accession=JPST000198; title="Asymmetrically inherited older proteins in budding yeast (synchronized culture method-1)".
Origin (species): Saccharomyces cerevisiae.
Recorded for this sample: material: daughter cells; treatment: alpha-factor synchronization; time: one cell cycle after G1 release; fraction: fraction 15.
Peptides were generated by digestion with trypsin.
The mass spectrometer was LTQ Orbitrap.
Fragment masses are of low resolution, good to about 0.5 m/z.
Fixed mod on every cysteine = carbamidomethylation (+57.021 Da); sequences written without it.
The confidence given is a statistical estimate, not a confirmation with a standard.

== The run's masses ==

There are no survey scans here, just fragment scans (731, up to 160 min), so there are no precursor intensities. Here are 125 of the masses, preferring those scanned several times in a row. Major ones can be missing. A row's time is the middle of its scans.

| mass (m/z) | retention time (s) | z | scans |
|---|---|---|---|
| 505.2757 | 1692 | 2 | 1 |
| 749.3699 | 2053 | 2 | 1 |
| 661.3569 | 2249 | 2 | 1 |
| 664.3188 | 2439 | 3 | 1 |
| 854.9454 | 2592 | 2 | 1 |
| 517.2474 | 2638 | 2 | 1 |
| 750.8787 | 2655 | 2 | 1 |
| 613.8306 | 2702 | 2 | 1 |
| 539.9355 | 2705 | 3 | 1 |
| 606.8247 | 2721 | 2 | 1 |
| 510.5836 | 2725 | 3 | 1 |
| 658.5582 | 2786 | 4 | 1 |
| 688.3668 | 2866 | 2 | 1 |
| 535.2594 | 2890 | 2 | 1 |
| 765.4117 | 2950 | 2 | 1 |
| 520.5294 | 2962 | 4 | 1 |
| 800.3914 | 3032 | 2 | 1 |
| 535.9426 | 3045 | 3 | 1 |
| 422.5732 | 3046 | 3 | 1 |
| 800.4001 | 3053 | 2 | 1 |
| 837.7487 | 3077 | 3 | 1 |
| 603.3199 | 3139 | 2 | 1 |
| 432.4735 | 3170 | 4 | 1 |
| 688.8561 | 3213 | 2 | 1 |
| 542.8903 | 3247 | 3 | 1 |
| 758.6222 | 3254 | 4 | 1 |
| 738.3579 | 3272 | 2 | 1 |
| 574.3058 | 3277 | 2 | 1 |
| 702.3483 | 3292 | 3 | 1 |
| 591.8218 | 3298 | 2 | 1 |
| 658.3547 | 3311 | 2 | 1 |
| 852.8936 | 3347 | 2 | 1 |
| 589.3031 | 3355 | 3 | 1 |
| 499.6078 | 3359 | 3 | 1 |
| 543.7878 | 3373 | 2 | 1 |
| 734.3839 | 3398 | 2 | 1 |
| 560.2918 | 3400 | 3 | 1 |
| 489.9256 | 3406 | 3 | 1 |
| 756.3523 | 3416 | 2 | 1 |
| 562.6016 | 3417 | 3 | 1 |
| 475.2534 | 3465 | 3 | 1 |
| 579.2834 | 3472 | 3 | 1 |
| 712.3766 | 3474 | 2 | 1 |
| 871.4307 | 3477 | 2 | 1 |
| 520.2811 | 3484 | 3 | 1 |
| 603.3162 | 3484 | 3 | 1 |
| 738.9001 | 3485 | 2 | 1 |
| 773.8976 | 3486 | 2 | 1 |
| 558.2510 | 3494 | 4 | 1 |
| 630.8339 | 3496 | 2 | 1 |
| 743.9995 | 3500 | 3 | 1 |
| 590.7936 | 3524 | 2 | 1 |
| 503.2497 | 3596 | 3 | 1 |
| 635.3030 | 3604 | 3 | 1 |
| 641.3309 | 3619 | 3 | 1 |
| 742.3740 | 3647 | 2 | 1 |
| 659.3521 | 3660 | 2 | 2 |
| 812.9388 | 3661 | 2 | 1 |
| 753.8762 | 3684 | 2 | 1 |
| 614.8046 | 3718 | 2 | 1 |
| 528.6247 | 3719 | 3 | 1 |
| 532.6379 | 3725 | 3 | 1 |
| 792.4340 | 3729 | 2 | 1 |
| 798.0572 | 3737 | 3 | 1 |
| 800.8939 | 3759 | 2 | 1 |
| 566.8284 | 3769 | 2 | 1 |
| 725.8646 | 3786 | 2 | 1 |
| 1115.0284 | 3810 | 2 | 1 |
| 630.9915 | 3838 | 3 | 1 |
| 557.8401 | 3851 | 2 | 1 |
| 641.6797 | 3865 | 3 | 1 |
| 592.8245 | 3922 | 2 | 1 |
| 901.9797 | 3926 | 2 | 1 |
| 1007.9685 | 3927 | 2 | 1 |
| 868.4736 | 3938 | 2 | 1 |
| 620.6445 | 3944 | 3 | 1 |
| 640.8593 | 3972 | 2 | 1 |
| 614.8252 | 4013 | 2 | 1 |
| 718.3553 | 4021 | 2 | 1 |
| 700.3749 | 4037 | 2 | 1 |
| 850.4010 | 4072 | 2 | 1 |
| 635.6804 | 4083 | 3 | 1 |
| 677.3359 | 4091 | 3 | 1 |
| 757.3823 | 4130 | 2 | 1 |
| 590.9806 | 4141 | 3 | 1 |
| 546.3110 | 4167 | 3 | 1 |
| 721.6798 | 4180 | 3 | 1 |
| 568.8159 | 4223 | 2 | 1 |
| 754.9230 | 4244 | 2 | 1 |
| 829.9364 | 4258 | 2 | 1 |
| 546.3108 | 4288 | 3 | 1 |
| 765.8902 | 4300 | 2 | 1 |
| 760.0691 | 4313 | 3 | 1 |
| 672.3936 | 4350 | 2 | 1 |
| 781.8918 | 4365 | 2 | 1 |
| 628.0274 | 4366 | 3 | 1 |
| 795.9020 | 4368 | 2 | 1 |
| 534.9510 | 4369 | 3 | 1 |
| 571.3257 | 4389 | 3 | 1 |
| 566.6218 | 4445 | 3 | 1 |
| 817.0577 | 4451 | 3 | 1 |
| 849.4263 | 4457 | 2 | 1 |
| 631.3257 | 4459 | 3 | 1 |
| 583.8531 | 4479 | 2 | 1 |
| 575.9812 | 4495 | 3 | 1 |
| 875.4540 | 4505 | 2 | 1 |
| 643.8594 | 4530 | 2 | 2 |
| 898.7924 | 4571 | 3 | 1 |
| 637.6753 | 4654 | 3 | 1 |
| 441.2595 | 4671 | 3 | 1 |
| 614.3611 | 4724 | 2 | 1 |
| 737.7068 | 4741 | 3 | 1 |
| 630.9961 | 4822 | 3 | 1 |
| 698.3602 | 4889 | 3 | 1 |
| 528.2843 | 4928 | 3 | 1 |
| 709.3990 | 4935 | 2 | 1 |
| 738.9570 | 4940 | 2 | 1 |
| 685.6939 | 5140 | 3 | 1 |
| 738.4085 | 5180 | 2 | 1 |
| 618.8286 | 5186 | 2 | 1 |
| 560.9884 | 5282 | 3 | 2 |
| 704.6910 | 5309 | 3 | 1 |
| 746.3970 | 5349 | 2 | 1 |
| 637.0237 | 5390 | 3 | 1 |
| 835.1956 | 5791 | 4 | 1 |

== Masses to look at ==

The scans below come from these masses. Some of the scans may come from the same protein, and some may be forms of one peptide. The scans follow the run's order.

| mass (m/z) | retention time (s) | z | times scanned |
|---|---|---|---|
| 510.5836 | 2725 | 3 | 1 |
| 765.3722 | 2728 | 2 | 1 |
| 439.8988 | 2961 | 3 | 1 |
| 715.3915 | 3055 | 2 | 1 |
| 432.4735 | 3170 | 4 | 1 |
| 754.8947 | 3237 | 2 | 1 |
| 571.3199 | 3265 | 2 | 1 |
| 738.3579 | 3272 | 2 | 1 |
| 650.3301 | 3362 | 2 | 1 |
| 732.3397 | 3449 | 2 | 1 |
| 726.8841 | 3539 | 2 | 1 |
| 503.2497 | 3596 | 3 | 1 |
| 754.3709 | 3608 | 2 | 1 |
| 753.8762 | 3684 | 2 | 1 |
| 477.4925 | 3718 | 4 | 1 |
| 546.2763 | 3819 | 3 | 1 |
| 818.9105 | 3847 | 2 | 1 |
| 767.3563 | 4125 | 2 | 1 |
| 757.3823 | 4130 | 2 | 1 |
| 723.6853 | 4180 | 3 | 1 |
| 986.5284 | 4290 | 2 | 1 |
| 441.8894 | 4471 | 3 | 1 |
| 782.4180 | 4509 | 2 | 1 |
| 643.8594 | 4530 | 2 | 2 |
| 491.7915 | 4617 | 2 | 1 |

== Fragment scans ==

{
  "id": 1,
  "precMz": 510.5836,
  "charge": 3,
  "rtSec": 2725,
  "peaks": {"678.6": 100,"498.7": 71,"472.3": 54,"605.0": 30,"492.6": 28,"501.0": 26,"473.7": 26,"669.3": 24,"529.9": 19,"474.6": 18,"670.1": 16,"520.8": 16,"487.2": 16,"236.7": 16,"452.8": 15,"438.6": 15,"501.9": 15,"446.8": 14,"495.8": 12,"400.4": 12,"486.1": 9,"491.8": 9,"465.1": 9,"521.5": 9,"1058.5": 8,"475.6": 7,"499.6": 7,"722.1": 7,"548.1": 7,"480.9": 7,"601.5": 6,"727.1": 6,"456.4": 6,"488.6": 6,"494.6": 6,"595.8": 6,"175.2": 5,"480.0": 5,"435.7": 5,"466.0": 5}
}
Identified fragments: y4 at 472.3; y4^2+ at 236.7; y5 +E at 601.5; y7^2+ +PT at 400.4; y8^2+ +A at 435.7; y10^2+ +SH at 548.1; y11^2+ +N at 605.0; y12^3+ +F at 452.8; y13^2+ +S at 722.1; b9^2+ at 465.1; b10 +E at 1058.5; b10^2+ at 529.9; y11-H2O^2+ at 595.8; b9-H2O^2+ at 456.4; b10-H2O^2+ at 520.8; b13-H2O^2+ or y12-H2O^2+ at 669.3; y12^2+ or b13^2+ at 678.6
Match: SSFNSHAPTEPISR
Confidence in the match: almost certain
Could also be: n/a
Source protein: Transcriptional regulatory protein TOD6 (TOD6, P34219)

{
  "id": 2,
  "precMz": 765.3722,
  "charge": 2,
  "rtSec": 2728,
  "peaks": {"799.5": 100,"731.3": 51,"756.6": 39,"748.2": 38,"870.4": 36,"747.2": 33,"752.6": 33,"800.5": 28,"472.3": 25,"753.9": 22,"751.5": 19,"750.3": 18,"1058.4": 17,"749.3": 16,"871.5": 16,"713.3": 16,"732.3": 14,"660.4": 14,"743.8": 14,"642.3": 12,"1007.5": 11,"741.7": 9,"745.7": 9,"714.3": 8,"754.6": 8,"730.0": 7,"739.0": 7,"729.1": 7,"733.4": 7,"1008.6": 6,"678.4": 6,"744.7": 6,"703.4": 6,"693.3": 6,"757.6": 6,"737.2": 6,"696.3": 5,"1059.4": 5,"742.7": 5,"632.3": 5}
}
Identified fragments: y4 at 472.3; y7 +PTE at 799.5; y8 +A at 870.4; y9 +H at 1007.5; b6 at 660.4; b7 +A at 731.3; b10 +PTE at 1058.4; b6-H2O at 642.3; a6 at 632.3; a7 at 703.4; precursor-H2O^2+ at 756.6; b7 M+1 at 732.3; y7 M+1 at 800.5; y8 M+1 at 871.5; y9 M+1 at 1008.6; b10 M+1 at 1059.4
Match: SSFNSHAPTEPISR
Confidence in the match: highly likely
Could also be: n/a
Source protein: Transcriptional regulatory protein TOD6 (TOD6, P34219)

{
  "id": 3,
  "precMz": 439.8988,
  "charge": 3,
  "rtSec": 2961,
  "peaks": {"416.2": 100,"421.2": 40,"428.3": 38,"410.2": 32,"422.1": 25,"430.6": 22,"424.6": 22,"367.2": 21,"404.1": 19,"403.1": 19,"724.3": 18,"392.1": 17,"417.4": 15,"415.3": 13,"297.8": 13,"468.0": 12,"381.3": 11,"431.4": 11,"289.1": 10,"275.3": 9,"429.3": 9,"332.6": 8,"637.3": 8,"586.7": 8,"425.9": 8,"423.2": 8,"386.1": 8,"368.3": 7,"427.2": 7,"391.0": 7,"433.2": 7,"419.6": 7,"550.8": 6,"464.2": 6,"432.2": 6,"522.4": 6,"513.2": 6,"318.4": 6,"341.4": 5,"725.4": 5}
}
Identified fragments: y4 at 522.4; y5 +D at 637.3; y6 +S at 724.3; b3 +KTH at 367.2; b5^2+ +NL at 297.8; b6^2+ +S at 341.4; y7-H2O^2+ at 410.2; b4-NH3 at 464.2; b3 M+1 at 368.3; y6 M+1 at 725.4
Match: KTHNLSDVFEK
Confidence in the match: highly likely
Could also be: n/a
Source protein: Histone acetyltransferase type B catalytic subunit (HAT1, Q12341)

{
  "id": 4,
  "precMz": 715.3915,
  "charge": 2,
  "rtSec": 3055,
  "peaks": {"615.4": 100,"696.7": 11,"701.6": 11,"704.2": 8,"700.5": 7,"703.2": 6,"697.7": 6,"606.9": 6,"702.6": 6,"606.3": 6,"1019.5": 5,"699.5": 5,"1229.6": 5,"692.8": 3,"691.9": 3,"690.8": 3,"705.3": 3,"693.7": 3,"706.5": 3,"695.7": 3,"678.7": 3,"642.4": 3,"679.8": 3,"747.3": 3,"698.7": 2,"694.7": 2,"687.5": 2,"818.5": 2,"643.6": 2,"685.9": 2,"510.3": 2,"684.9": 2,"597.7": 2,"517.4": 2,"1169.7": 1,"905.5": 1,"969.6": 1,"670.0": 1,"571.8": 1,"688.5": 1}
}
Identified fragments: y6 at 747.3; y9 +NSA at 1019.5; y11 +PI at 1229.6; y11^2+ at 615.4
Match: SIPINSATEHLNK[+6.0201]
Confidence in the match: almost certain
Could also be: n/a
Source protein: Resistance to glucose repression protein 1 (REG1, Q00816)

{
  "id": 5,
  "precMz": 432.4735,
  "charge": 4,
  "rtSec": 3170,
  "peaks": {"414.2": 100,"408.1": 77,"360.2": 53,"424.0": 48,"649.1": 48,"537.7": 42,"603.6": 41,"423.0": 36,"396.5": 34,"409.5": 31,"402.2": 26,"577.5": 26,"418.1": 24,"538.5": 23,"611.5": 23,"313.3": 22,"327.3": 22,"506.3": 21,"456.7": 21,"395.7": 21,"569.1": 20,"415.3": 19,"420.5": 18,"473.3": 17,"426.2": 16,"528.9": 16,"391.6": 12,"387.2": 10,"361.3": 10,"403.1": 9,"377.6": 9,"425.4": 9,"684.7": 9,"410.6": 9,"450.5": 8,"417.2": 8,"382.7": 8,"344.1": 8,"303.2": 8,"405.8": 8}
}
Identified fragments: y2 +QR at 303.2; y3 +G at 360.2; y7^2+ at 409.5; y8^2+ +K at 473.3; y9^2+ +E at 537.7; y10^2+ +F at 611.5; y10^3+ at 408.1; b5 at 506.3; b6^2+ +F at 327.3; b10^2+ at 569.1; b11^2+ +C at 649.1; b12^2+ +A at 684.7; b4-H2O at 417.2; b7-H2O^2+ at 382.7; y3 M+1 at 361.3
Match: AHLLAFEKPECAGQR
Confidence in the match: almost certain
Could also be: n/a
Source protein: Putative uncharacterized oxidoreductase YGL039W (YGL039W, P53183)

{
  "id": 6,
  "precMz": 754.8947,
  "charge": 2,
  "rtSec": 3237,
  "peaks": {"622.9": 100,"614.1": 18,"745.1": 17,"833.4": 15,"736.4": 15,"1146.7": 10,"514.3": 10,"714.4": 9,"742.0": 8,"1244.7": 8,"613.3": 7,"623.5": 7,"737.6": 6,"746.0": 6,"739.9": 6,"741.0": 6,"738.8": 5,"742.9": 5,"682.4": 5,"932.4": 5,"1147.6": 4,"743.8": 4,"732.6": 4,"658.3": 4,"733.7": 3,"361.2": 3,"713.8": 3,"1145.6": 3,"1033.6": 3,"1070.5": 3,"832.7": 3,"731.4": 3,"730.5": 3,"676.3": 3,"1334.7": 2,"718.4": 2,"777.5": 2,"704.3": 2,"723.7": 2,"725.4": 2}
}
Identified fragments: y7 at 833.4; y8 +V at 932.4; y9 +T at 1033.6; y11 +PN at 1244.7; y11^2+ at 622.9; b6 at 676.3; y11-H2O^2+ at 614.1; b6-H2O at 658.3
Match: TYPNTVLTVSHDR[+6.0201]
Confidence in the match: almost certain
Could also be: n/a
Source protein: Protein GCN20 (GCN20, P43535)

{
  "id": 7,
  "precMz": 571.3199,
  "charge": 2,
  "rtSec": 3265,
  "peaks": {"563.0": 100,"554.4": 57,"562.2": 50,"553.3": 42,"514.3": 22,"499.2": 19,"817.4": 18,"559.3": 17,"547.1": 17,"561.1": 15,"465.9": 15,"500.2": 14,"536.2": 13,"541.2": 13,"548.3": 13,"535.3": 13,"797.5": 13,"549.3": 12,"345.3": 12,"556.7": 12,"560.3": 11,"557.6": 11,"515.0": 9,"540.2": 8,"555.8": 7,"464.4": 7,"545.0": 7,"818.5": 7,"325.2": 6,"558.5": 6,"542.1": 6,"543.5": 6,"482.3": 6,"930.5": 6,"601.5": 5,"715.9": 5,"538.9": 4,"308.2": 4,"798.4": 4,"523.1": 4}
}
Identified fragments: y4 at 464.4; y5 +H at 601.5; y7 +TD at 817.4; y8 +I at 930.5; y8^2+ at 465.9; y9^2+ +P at 514.3; b3 +NPI at 325.2; b5 +TD at 541.2; b3-NH3 at 308.2; precursor-H2O^2+ at 562.2; b5 M+1 at 542.1; y7 M+1 at 818.5
Match: NPITDHLPTK[+6.0201]
Confidence in the match: almost certain
Could also be: n/a
Source protein: Ribosomal RNA small subunit methyltransferase NEP1 (EMG1, Q06287)

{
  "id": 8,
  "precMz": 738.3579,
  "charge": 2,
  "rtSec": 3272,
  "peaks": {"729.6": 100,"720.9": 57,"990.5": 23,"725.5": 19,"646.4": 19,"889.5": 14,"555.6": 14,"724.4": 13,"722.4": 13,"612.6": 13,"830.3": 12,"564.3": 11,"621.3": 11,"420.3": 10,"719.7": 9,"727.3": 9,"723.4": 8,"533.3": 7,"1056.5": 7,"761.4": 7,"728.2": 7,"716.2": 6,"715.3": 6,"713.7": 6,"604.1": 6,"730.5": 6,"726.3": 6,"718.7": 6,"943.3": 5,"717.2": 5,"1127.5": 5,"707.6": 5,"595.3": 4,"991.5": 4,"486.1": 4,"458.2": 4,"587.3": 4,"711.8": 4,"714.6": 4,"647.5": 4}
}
Identified fragments: y4 at 420.3; y5 +I at 533.3; y6 +I at 646.4; y7 +D at 761.4; y8 +Q at 889.5; y9 +T at 990.5; y10 +H at 1127.5; y10^2+ at 564.3; y11^2+ +N at 621.3; b4 at 486.1; b5 +T at 587.3; b6 +Q at 715.3; b7 +D at 830.3; b8 +I at 943.3; b9 +I at 1056.5; a4 at 458.2; precursor-H2O^2+ at 729.6; y6 M+1 at 647.5; y9 M+1 at 991.5
Match: YANHTQDIIGGMR
Confidence in the match: almost certain
Could also be: n/a
Source protein: DNA-directed RNA polymerase III subunit RPC2 (RET1, P22276)

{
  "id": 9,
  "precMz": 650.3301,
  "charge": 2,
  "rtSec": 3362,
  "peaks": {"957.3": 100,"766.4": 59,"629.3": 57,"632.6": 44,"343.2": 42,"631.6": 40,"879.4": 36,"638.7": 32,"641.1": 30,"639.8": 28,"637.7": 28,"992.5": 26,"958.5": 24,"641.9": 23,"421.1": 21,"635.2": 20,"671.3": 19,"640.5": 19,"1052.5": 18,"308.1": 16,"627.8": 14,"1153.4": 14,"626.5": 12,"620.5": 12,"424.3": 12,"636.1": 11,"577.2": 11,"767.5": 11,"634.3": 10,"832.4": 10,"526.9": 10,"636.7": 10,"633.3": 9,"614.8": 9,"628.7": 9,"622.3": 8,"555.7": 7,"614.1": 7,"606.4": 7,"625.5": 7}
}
Identified fragments: y3 +PVK at 343.2; y6 +GND at 629.3; y7 +H at 766.4; y8 +I at 879.4; y9 +I at 992.5; b2 +FC at 308.1; b3 +I at 421.1; b5 +IH at 671.3; b8 +GND at 957.3; b10 +PV at 1153.4; precursor-H2O^2+ at 641.1; y7 M+1 at 767.5; b8 M+1 at 958.5
Match: FCIIHGNDPVK
Confidence in the match: almost certain
Could also be: n/a
Source protein: Early meiotic induction protein 1 (EMI1, Q04406)

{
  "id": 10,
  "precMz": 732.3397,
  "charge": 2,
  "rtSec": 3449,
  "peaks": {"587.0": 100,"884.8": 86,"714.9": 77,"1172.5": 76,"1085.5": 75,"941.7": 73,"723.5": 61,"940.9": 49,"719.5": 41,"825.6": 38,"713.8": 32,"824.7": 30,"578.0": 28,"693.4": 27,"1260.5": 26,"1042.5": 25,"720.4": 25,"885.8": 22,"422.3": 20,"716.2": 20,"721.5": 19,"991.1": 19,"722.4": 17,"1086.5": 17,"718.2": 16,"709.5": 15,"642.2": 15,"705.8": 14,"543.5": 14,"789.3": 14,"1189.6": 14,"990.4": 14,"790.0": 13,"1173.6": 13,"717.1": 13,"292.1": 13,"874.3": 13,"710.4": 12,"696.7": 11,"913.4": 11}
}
Identified fragments: y4 at 422.3; y7 +HWE at 874.3; y9 +PN at 1085.5; y9^2+ at 543.5; y10 +S at 1172.5; y10^2+ at 587.0; b2 +YQ at 292.1; b7 at 913.4; b8 +E at 1042.5; b9 +F at 1189.6; b10 +A at 1260.5; y10-H2O^2+ at 578.0; precursor-H2O^2+ at 723.5; y9 M+1 at 1086.5; y10 M+1 at 1173.6
Match: YQSPNHWEFAGK
Confidence in the match: almost certain
Could also be: n/a
Source protein: tRNA (guanine-N(7)-)-methyltransferase non-catalytic subunit TRM82 (TRM82, Q03774)

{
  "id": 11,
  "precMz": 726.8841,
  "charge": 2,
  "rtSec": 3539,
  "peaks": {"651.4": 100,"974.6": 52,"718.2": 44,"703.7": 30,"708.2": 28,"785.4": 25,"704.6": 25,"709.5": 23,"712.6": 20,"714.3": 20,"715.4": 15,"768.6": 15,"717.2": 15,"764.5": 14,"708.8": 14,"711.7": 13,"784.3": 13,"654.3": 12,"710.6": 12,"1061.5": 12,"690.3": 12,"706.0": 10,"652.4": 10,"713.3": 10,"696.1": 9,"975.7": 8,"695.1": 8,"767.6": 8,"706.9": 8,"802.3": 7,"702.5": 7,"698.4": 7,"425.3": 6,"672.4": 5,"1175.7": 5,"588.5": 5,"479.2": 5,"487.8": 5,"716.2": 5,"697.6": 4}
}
Identified fragments: y3 +HIR at 425.3; y5 +PE at 651.4; y6 +L at 764.5; y8 +PL at 974.6; y8^2+ at 487.8; y9 +S at 1061.5; y10 +N at 1175.7; y10^2+ at 588.5; b4 at 479.2; b7 +PLL at 802.3; b6-NH3 at 672.4; b7-H2O at 784.3; b7-NH3 at 785.4; precursor-H2O^2+ at 718.2; y5 M+1 at 652.4; y8 M+1 at 975.7
Match: YNNSPLLPEHIR
Confidence in the match: almost certain
Could also be: n/a
Source protein: Transcription initiation factor TFIID subunit 11 (TAF11, Q04226)

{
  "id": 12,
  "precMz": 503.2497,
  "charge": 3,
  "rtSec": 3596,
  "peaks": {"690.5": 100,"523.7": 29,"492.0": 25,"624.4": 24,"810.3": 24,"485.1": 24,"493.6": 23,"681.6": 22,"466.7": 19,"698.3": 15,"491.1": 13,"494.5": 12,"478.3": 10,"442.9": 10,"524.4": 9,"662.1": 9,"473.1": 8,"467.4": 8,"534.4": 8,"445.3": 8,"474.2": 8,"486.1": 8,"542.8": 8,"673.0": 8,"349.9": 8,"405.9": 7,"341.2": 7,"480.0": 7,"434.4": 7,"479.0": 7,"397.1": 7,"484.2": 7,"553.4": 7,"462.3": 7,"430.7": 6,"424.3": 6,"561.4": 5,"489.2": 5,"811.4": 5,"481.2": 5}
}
Identified fragments: y3 +YNK at 424.3; y4 +E at 553.4; y6 +WA at 810.3; y8^2+ +VH at 523.7; y10^2+ +FE at 662.1; y11^2+ +G at 690.5; b4 at 462.3; b5 +V at 561.4; b6 +H at 698.3; b7^2+ +W at 442.9; b8^2+ +A at 478.3; b9^2+ +E at 542.8; b10^2+ or y5 at 624.4; b11^2+ or y11-H2O^2+ at 681.6; y6 M+1 at 811.4
Match: KGFEVHWAEYNK
Confidence in the match: almost certain
Could also be: n/a
Source protein: ATP-dependent 6-phosphofructokinase subunit alpha (PFK1, P16861)

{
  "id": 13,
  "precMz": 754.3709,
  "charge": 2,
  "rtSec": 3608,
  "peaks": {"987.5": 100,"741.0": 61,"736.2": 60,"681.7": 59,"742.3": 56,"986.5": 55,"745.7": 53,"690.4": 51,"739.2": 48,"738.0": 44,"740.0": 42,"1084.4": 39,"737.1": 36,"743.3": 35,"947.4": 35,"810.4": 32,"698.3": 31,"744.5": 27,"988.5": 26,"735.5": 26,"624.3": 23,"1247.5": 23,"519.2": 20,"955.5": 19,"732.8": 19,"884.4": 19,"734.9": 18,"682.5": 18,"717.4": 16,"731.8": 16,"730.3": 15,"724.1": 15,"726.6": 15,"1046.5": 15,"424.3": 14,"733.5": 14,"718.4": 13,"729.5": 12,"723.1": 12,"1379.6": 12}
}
The same neutral mass as scan 12, at another charge and at about the same time. The peaks in common include that scan's b6, y3, y6 and y11^2+.
Identified fragments: y3 +YNK at 424.3; y5 +AE at 624.3; y6 +W at 810.4; y7 +H at 947.4; y8 +V at 1046.5; y11 +GFE at 1379.6; y11^2+ at 690.4; b6 at 698.3; b7 +W at 884.4; b8 +A at 955.5; b9 +E at 1084.4; b10 +Y at 1247.5; precursor-H2O^2+ at 745.7
Match: KGFEVHWAEYNK
Confidence in the match: almost certain
Could also be: n/a
Source protein: ATP-dependent 6-phosphofructokinase subunit alpha (PFK1, P16861)

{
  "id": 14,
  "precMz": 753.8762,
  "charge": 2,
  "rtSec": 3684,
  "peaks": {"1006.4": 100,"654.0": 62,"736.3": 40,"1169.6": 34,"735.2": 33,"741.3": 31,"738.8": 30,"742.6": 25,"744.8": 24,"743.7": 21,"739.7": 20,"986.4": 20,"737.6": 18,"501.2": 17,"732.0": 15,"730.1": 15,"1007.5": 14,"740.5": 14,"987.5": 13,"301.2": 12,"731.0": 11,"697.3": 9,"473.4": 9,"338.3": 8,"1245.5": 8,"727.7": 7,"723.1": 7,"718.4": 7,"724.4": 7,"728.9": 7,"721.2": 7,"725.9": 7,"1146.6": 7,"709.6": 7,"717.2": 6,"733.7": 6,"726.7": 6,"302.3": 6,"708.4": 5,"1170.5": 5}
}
Identified fragments: y8 at 1006.4; y9 +Y at 1169.6; y10^2+ +H at 654.0; y11^2+ +S at 697.3; b3 +ISH at 338.3; b4 +Y at 501.2; b9 at 1146.6; b10 +V at 1245.5; b6-H2O at 708.4; a4 at 473.4; precursor-H2O^2+ at 744.8; y8 M+1 at 1007.5; y9 M+1 at 1170.5
Match: ISHYPQCFIVDK
Confidence in the match: almost certain
Could also be: n/a
Source protein: tRNA (guanine-N(7)-)-methyltransferase non-catalytic subunit TRM82 (TRM82, Q03774)

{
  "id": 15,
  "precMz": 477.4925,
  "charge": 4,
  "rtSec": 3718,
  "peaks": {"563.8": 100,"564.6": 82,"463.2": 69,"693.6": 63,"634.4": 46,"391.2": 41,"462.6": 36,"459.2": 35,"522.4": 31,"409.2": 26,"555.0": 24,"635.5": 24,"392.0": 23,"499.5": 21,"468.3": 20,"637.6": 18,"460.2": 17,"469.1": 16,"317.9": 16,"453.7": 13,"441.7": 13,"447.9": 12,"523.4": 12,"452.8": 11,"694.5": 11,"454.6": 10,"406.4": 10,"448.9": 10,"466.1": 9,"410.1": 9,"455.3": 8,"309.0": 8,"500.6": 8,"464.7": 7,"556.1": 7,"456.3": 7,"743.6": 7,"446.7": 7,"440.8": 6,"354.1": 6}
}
Identified fragments: y5 at 634.4; y5^2+ at 317.9; y11^2+ at 693.6; y11^3+ at 462.6; b3 +DRH at 409.2; b4 +L at 522.4; b8^2+ at 499.5; b9^2+ +E at 563.8; b10^2+ +F at 637.6; b12^2+ +PD at 743.6; y7-H2O^2+ at 446.7; b3-H2O or y6^2+ at 391.2; b3 M+1 at 410.1; b4 M+1 at 523.4; y5 M+1 at 635.5
Match: DRHLPSYQEFPDKFK
Confidence in the match: almost certain
Could also be: n/a
Source protein: Uncharacterized protein YMR315W (YMR315W, Q04869)

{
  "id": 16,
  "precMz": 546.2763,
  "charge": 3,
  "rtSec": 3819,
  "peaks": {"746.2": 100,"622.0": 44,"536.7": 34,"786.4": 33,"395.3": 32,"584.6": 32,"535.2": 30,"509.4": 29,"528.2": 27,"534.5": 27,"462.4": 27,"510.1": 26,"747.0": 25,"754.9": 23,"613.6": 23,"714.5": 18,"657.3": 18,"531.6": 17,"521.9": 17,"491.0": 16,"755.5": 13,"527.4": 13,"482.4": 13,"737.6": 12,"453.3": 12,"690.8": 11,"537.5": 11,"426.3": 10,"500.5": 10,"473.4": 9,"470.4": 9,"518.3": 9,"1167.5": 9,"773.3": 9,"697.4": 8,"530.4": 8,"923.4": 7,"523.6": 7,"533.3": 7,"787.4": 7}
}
Identified fragments: y3 +TFK at 395.3; y4 +D at 510.1; y5 +F at 657.3; y6 +E at 786.4; y7 +H at 923.4; y7^2+ at 462.4; y9 +PF at 1167.5; y9^2+ at 584.6; y11^2+ +NV at 690.8; y12^2+ +Q at 754.9; b4 at 470.4; b6 +PF at 714.5; b7^2+ +H at 426.3; b8^2+ +E at 491.0; b10^2+ +FD at 622.0; b12^2+ +TF at 746.2; b4-NH3 or y7-H2O^2+ at 453.3; y6 M+1 at 787.4
Match: KQNVPFHEFDTFK
Confidence in the match: almost certain
Could also be: n/a
Source protein: Polyol phosphate phosphatase PYP1 (PYP1, P53981)

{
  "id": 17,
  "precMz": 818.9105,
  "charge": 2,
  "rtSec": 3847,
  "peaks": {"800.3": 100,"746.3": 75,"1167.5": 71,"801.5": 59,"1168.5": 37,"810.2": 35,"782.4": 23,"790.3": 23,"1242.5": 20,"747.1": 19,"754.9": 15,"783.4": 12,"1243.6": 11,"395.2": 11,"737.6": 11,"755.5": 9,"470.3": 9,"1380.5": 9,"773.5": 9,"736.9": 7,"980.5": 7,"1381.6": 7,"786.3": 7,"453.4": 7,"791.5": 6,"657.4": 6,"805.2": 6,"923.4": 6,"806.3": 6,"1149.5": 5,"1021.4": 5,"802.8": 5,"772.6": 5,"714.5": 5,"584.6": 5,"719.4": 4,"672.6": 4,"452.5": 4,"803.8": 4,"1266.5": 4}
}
Same neutral mass as scan 16, in a different charge state and at about the same time. Recurring here: that scan's b4, b6, y3, y5, y6, y7, y9 and y12^2+.
Identified fragments: y3 +TFK at 395.2; y5 +FD at 657.4; y6 +E at 786.3; y7 +H at 923.4; y9 +PF at 1167.5; y10 +V at 1266.5; y11 +N at 1380.5; y12^2+ +Q at 754.9; b4 at 470.3; b6 +PF at 714.5; b8 +HE at 980.5; b10 +FD at 1242.5; y9-H2O at 1149.5; b12^2+ or y12-H2O^2+ at 746.3; precursor-H2O^2+ at 810.2; y9 M+1 at 1168.5; b10 M+1 at 1243.6; y11 M+1 at 1381.6
Match: KQNVPFHEFDTFK
Confidence in the match: almost certain
Could also be: n/a
Source protein: Polyol phosphate phosphatase PYP1 (PYP1, P53981)

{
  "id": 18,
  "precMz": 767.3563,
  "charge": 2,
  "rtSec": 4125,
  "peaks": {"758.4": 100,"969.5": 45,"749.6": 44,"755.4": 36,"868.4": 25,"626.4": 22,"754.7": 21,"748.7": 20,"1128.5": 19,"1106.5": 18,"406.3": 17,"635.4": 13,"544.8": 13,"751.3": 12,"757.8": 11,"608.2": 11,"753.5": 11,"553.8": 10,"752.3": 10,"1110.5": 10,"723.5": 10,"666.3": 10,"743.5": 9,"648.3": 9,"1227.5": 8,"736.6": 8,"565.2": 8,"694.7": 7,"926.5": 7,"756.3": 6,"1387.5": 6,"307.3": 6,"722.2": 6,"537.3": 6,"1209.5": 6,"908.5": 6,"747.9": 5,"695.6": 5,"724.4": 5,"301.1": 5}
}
Identified fragments: y2 +CK at 307.3; y3 +V at 406.3; y5 +SD at 608.2; y6 +F at 755.4; y7 +I at 868.4; y8 +T at 969.5; y9 +H at 1106.5; y9^2+ at 553.8; y10^2+ +Y at 635.4; b4 at 565.2; b5 +T at 666.3; b7 +IF at 926.5; b9 +SD at 1128.5; b10 +V at 1227.5; b11 +C at 1387.5; y9-H2O^2+ at 544.8; y10-H2O^2+ at 626.4; b5-H2O at 648.3; b7-H2O at 908.5; b9-H2O at 1110.5; b10-H2O at 1209.5; a4 at 537.3; a6 at 751.3; precursor-H2O^2+ at 758.4; y6 M+1 at 756.3
Match: YTYHTIFSDVCK
Confidence in the match: almost certain
Could also be: n/a
Source protein: Nucleoporin NDC1 (NDC1, P32500)

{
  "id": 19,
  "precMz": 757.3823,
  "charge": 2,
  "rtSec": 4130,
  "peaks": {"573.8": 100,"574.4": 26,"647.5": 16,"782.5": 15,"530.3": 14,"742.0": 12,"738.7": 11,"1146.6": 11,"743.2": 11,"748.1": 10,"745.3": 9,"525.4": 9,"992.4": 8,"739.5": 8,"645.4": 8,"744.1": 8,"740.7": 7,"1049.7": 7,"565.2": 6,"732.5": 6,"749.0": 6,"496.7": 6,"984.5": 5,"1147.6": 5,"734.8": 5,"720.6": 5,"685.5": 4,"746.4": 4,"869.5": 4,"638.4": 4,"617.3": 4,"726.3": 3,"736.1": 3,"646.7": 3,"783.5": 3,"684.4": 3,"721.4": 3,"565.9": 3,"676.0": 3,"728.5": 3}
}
Identified fragments: y4 at 530.3; y5 +D at 645.4; y6 +H at 782.5; y8 +PI at 992.4; y9 +G at 1049.7; y9^2+ at 525.4; y10 +P at 1146.6; y10^2+ at 573.8; y11^2+ +F at 647.5; y12^2+ +G at 676.0; b7 at 732.5; b8 +H at 869.5; b9 +D at 984.5; y6 M+1 at 783.5; y10 M+1 at 1147.6
Match: YGFPGPIHDLQNR
Confidence in the match: almost certain
Could also be: n/a
Source protein: Mitochondrial nuclease (NUC1, P08466)

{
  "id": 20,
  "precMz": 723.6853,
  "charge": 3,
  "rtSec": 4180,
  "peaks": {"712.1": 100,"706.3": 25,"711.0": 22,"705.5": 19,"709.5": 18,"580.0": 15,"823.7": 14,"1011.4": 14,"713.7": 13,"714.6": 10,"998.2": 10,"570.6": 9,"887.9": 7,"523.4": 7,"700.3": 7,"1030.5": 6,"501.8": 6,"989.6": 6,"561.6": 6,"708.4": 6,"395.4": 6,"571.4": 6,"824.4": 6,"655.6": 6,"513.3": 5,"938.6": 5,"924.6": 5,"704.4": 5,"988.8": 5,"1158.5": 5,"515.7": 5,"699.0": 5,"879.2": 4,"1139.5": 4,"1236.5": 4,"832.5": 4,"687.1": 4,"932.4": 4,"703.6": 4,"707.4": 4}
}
Identified fragments: y3 +TLR[+6.0201] at 395.4; y4 +Q at 523.4; y5 +W at 709.5; y6 +N at 823.7; y7 +T at 924.6; y8 +S at 1011.4; y9^2+ +Q at 570.6; b9 at 1030.5; b9^2+ at 515.7; b10 +Q at 1158.5; b10^2+ at 580.0
Match: TSSNHFENIQSTNWQTLR[+6.0201]
Confidence in the match: highly likely
Could also be: n/a
Source protein: Glutamate--cysteine ligase (GSH1, P32477)

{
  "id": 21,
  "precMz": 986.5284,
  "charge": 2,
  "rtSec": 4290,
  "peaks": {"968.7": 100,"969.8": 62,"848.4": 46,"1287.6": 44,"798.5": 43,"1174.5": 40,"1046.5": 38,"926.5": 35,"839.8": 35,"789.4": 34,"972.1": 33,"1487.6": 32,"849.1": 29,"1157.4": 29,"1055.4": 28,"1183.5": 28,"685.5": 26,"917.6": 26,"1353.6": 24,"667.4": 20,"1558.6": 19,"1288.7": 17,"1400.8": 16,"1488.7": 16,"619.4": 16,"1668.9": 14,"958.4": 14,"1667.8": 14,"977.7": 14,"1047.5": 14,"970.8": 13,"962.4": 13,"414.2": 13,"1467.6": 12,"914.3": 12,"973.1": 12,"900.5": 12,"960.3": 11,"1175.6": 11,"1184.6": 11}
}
Identified fragments: y6 at 619.4; y8 +GL at 789.4; y9 +Q at 917.6; y10 +E at 1046.5; y11 +Q at 1174.5; y12 +L at 1287.6; y13 +L at 1400.8; y14 +S at 1487.6; y15 +A at 1558.6; y16^2+ +H at 848.4; b3 +IYH at 414.2; b6 +ASL at 685.5; b7 +L at 798.5; b8 +Q at 926.5; b9 +E at 1055.4; b10 +Q at 1183.5; b12 +GL at 1353.6; b13 +N at 1467.6; b15 +SL at 1667.8; y9-NH3 at 900.5; y11-NH3 at 1157.4; b6-H2O at 667.4; precursor-H2O^2+ at 977.7; y10 M+1 at 1047.5; y11 M+1 at 1175.6; b10 M+1 at 1184.6; y12 M+1 at 1288.7; y14 M+1 at 1488.7; b15 M+1 at 1668.9
Match: IYHASLLQEQGLNSLGTK
Confidence in the match: almost certain
Could also be: n/a
Source protein: COPII coat assembly protein SEC16 (SEC16, P48415)

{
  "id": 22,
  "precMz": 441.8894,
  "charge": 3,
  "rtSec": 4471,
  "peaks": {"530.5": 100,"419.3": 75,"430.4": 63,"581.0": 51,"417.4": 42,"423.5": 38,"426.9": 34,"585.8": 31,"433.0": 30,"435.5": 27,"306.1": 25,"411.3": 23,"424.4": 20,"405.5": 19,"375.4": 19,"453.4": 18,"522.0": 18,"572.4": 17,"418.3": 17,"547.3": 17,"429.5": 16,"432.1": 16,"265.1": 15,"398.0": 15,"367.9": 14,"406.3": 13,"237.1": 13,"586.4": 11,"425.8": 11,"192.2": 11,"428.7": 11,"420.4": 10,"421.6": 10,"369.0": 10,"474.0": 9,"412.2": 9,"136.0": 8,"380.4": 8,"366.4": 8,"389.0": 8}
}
Identified fragments: y2 +MR at 306.1; y3 +I at 419.3; y4 +Q at 547.3; y6^2+ +DF at 405.5; y7^2+ +H at 474.0; y8^2+ +L at 530.5; y9^2+ +T at 581.0; b2 +YT at 265.1; b6^2+ at 389.0; b7^2+ +Q at 453.4; b6-H2O^2+ at 380.4; a2 at 237.1; imm. Y at 136.0; y3 M+1 at 420.4
Match: YTLHDFQIMR
Confidence in the match: almost certain
Could also be: n/a
Source protein: cAMP-dependent protein kinase type 2 (TPK2, P06245)

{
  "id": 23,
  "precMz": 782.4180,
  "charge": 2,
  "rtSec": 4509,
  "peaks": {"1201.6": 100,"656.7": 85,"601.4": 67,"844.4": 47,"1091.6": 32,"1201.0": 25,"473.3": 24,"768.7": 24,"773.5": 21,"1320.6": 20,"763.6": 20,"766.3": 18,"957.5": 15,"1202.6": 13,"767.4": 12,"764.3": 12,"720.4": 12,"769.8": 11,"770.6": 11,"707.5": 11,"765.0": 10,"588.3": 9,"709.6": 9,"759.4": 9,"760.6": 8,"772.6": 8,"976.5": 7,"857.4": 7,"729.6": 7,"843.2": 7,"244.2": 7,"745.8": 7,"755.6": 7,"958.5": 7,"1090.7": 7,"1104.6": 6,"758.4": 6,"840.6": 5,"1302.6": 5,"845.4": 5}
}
Identified fragments: y6 at 707.5; y7 +H at 844.4; y8 +I at 957.5; y9 +F at 1104.6; y10 +P at 1201.6; y10^2+ at 601.4; b6 at 720.4; b7 +H at 857.4; b7-NH3 at 840.6; precursor-H2O^2+ at 773.5; y7 M+1 at 845.4; y8 M+1 at 958.5; y10 M+1 at 1202.6
Match: SFQPFIHLDTQPK[+6.0201]
Confidence in the match: highly likely
Could also be: n/a
Source protein: Dolichyl-diphosphooligosaccharide--protein glycosyltransferase subunit OST5 (OST5, Q92316)

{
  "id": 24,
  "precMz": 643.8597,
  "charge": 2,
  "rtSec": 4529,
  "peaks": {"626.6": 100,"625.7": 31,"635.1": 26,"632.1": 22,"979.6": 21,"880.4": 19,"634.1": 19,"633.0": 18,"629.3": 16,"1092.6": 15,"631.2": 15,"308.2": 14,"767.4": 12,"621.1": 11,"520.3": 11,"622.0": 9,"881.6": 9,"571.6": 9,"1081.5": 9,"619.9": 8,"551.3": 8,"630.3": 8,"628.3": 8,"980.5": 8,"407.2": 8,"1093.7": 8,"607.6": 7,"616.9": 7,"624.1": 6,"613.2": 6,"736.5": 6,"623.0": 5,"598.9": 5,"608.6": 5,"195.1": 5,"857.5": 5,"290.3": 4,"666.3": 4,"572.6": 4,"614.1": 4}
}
Identified fragments: y5 at 551.3; y6 +D at 666.3; y7 +T at 767.4; y8 +L at 880.4; y9 +V at 979.6; y10 +L at 1092.6; b2 +GH at 195.1; b3 +L at 308.2; b4 +V at 407.2; b5 +L at 520.3; b7 +TD at 736.5; precursor-H2O^2+ at 635.1; y8 M+1 at 881.6; y9 M+1 at 980.5; y10 M+1 at 1093.7
Match: GHLVLTDFGLSK
Confidence in the match: almost certain
Could also be: n/a
Source protein: Serine/threonine-protein kinase YPK3 (YPK3, P38070)

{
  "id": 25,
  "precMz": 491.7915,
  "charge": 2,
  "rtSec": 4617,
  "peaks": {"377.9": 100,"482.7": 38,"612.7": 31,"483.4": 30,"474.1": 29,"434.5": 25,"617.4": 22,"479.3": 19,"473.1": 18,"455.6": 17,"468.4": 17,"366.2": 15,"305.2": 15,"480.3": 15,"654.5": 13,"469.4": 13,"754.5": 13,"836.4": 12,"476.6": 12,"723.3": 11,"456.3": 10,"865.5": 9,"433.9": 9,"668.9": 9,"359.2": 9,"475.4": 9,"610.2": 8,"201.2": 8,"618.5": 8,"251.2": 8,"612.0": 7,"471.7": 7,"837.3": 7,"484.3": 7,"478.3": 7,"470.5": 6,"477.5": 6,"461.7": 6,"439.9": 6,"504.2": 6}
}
Identified fragments: y4 at 504.2; y5 +L at 617.4; y6 +H at 754.5; y6^2+ at 377.9; y7^2+ +L at 434.5; b3 +DLH at 366.2; b4 +L at 479.3; b5 +M at 610.2; b6 +L at 723.3; b7 +I at 836.4; a2 at 201.2; precursor-H2O^2+ at 482.7; y5 M+1 at 618.5; b7 M+1 at 837.3
Match: DLHLMLIK
Confidence in the match: almost certain
Could also be: n/a
Source protein: tRNA (guanosine(18)-2'-O)-methyltransferase (TRM3, Q07527)

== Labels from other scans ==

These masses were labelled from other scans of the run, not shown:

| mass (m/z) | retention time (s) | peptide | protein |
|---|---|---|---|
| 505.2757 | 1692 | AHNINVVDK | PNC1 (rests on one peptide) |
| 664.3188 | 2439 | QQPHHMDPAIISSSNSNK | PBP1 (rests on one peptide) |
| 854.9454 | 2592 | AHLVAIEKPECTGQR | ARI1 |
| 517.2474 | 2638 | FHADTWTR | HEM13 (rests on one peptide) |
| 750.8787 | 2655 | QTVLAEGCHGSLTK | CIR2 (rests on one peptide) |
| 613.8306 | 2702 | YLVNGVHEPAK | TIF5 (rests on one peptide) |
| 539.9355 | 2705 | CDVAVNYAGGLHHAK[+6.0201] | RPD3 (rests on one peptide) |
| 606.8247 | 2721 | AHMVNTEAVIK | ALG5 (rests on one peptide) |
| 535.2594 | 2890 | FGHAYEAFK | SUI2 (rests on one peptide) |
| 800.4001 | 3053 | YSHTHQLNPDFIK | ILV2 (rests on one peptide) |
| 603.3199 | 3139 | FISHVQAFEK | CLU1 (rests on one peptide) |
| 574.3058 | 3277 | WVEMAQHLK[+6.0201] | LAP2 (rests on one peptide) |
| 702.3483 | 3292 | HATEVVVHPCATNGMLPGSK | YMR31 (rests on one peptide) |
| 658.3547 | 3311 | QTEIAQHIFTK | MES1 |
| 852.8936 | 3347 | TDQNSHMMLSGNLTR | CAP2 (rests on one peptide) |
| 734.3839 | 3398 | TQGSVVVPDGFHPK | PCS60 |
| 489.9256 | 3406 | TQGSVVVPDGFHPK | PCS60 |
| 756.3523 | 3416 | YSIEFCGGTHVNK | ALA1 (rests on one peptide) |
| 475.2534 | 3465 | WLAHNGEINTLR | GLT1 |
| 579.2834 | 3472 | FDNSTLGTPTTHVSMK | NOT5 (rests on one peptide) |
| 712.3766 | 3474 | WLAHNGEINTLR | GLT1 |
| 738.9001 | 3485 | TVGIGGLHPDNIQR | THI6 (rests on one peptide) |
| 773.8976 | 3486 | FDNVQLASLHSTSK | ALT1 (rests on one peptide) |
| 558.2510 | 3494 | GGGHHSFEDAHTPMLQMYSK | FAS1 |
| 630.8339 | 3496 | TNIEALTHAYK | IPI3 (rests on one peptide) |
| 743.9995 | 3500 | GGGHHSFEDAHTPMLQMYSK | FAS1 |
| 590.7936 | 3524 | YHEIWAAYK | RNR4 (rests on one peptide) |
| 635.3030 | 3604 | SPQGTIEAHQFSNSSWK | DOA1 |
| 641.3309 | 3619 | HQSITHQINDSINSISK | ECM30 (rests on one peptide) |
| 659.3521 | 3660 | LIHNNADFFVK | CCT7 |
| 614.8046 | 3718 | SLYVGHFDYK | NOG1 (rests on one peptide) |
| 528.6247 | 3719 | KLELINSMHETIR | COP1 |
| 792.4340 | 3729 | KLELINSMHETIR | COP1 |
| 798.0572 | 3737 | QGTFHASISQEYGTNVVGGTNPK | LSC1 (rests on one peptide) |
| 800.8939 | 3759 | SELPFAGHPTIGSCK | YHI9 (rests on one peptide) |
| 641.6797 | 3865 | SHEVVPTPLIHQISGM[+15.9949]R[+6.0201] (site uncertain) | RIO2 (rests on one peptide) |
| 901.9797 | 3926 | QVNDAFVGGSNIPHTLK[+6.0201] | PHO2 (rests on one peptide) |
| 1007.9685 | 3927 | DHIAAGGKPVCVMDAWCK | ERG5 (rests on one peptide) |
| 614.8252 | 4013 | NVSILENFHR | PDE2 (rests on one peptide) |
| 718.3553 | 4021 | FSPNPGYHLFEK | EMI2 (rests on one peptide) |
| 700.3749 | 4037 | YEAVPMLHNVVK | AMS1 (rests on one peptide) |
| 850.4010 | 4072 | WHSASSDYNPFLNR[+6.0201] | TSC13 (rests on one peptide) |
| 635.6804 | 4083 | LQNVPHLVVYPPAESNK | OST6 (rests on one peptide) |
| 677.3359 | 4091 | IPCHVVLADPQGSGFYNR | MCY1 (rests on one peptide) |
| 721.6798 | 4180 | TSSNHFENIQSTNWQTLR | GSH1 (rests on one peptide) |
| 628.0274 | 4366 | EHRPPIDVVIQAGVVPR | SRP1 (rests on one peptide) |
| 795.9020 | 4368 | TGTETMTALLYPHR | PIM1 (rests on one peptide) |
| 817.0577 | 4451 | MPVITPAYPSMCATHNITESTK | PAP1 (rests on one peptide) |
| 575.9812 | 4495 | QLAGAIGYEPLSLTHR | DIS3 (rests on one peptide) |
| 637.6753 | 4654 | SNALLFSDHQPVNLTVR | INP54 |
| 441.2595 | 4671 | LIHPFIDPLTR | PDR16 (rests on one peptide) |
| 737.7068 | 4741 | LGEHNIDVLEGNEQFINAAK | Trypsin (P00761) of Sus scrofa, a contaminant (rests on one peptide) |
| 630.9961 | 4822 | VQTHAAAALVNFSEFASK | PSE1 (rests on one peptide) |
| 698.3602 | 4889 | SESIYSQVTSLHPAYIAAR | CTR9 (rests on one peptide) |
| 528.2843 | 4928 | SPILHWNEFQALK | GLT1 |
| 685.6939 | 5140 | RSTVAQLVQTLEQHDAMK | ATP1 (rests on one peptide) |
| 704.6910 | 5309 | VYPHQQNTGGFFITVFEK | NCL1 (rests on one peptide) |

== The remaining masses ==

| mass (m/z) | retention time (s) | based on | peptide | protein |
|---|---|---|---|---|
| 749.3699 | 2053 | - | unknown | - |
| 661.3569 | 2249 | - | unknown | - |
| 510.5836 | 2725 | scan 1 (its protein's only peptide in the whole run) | SSFNSHAPTEPISR | TOD6 (rests on one peptide) |
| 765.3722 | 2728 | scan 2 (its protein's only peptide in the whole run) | SSFNSHAPTEPISR | TOD6 (rests on one peptide) |
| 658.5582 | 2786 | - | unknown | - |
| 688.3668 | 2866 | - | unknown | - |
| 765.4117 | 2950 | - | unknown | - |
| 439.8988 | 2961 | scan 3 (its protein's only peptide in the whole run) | KTHNLSDVFEK | HAT1 (rests on one peptide) |
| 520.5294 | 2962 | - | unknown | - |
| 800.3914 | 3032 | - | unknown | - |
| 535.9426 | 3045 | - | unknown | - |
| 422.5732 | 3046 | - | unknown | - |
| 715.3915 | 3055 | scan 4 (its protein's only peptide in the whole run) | SIPINSATEHLNK[+6.0201] | REG1 (rests on one peptide) |
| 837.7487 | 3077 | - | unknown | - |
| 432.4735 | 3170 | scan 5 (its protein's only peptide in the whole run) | AHLLAFEKPECAGQR | YGL039W (rests on one peptide) |
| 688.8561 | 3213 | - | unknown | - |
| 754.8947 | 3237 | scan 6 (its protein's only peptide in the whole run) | TYPNTVLTVSHDR[+6.0201] | GCN20 (rests on one peptide) |
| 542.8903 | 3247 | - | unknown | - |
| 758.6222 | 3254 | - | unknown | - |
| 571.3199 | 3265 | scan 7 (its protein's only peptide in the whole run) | NPITDHLPTK[+6.0201] | EMG1 (rests on one peptide) |
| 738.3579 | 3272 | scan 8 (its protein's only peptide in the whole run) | YANHTQDIIGGMR | RET1 (rests on one peptide) |
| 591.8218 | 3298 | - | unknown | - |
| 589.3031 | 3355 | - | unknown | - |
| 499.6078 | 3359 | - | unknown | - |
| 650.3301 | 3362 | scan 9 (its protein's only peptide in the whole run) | FCIIHGNDPVK | EMI1 (rests on one peptide) |
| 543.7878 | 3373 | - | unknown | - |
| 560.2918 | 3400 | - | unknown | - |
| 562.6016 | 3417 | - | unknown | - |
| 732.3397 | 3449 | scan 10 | YQSPNHWEFAGK | TRM82 |
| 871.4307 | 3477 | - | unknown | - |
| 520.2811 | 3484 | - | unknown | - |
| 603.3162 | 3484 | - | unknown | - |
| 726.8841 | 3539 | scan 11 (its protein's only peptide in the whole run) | YNNSPLLPEHIR | TAF11 (rests on one peptide) |
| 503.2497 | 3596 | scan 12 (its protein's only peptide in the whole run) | KGFEVHWAEYNK | PFK1 (rests on one peptide) |
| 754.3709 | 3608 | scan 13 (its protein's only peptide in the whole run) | KGFEVHWAEYNK | PFK1 (rests on one peptide) |
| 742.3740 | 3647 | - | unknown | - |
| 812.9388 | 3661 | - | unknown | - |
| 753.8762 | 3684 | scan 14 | ISHYPQCFIVDK | TRM82 |
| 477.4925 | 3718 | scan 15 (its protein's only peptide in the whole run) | DRHLPSYQEFPDKFK | YMR315W (rests on one peptide) |
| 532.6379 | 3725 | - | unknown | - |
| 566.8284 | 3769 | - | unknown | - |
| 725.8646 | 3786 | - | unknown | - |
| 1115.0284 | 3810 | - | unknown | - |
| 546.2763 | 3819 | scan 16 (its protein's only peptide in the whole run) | KQNVPFHEFDTFK | PYP1 (rests on one peptide) |
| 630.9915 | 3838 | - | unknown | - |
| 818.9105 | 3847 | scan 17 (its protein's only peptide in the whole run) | KQNVPFHEFDTFK | PYP1 (rests on one peptide) |
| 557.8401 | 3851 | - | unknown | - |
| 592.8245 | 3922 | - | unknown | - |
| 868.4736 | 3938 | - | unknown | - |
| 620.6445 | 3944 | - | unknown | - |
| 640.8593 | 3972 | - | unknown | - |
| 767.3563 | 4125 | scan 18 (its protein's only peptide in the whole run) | YTYHTIFSDVCK | NDC1 (rests on one peptide) |
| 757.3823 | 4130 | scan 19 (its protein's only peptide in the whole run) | YGFPGPIHDLQNR | NUC1 (rests on one peptide) |
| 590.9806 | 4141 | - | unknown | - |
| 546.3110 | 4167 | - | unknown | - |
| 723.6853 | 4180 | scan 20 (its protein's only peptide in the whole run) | TSSNHFENIQSTNWQTLR[+6.0201] | GSH1 (rests on one peptide) |
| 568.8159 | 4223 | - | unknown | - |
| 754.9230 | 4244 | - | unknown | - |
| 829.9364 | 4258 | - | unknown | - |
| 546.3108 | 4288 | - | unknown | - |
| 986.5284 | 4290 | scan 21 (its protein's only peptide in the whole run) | IYHASLLQEQGLNSLGTK | SEC16 (rests on one peptide) |
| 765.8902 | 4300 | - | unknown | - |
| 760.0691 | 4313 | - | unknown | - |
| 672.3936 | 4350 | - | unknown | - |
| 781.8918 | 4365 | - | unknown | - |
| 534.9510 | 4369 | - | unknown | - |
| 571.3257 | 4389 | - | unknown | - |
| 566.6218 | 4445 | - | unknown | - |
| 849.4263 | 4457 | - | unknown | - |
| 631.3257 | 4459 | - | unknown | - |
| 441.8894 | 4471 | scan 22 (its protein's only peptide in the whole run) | YTLHDFQIMR | TPK2 (rests on one peptide) |
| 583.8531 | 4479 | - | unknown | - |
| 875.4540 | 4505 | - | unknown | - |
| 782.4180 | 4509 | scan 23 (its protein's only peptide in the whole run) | SFQPFIHLDTQPK[+6.0201] | OST5 (rests on one peptide) |
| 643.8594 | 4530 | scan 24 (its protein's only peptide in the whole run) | GHLVLTDFGLSK | YPK3 (rests on one peptide) |
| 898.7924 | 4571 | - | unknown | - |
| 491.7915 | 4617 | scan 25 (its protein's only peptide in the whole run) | DLHLMLIK | TRM3 (rests on one peptide) |
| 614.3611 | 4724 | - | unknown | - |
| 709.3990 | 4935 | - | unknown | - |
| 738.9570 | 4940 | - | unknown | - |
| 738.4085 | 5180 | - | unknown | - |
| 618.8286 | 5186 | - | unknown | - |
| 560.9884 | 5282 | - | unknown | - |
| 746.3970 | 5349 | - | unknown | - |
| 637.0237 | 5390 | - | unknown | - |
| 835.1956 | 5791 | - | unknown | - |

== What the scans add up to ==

- Scans 10 and 14: 2 peptides of tRNA (guanine-N(7)-)-methyltransferase non-catalytic subunit TRM82 (TRM82, Q03774). These scans cover residues 32-43 and 224-235 of its 444 residues.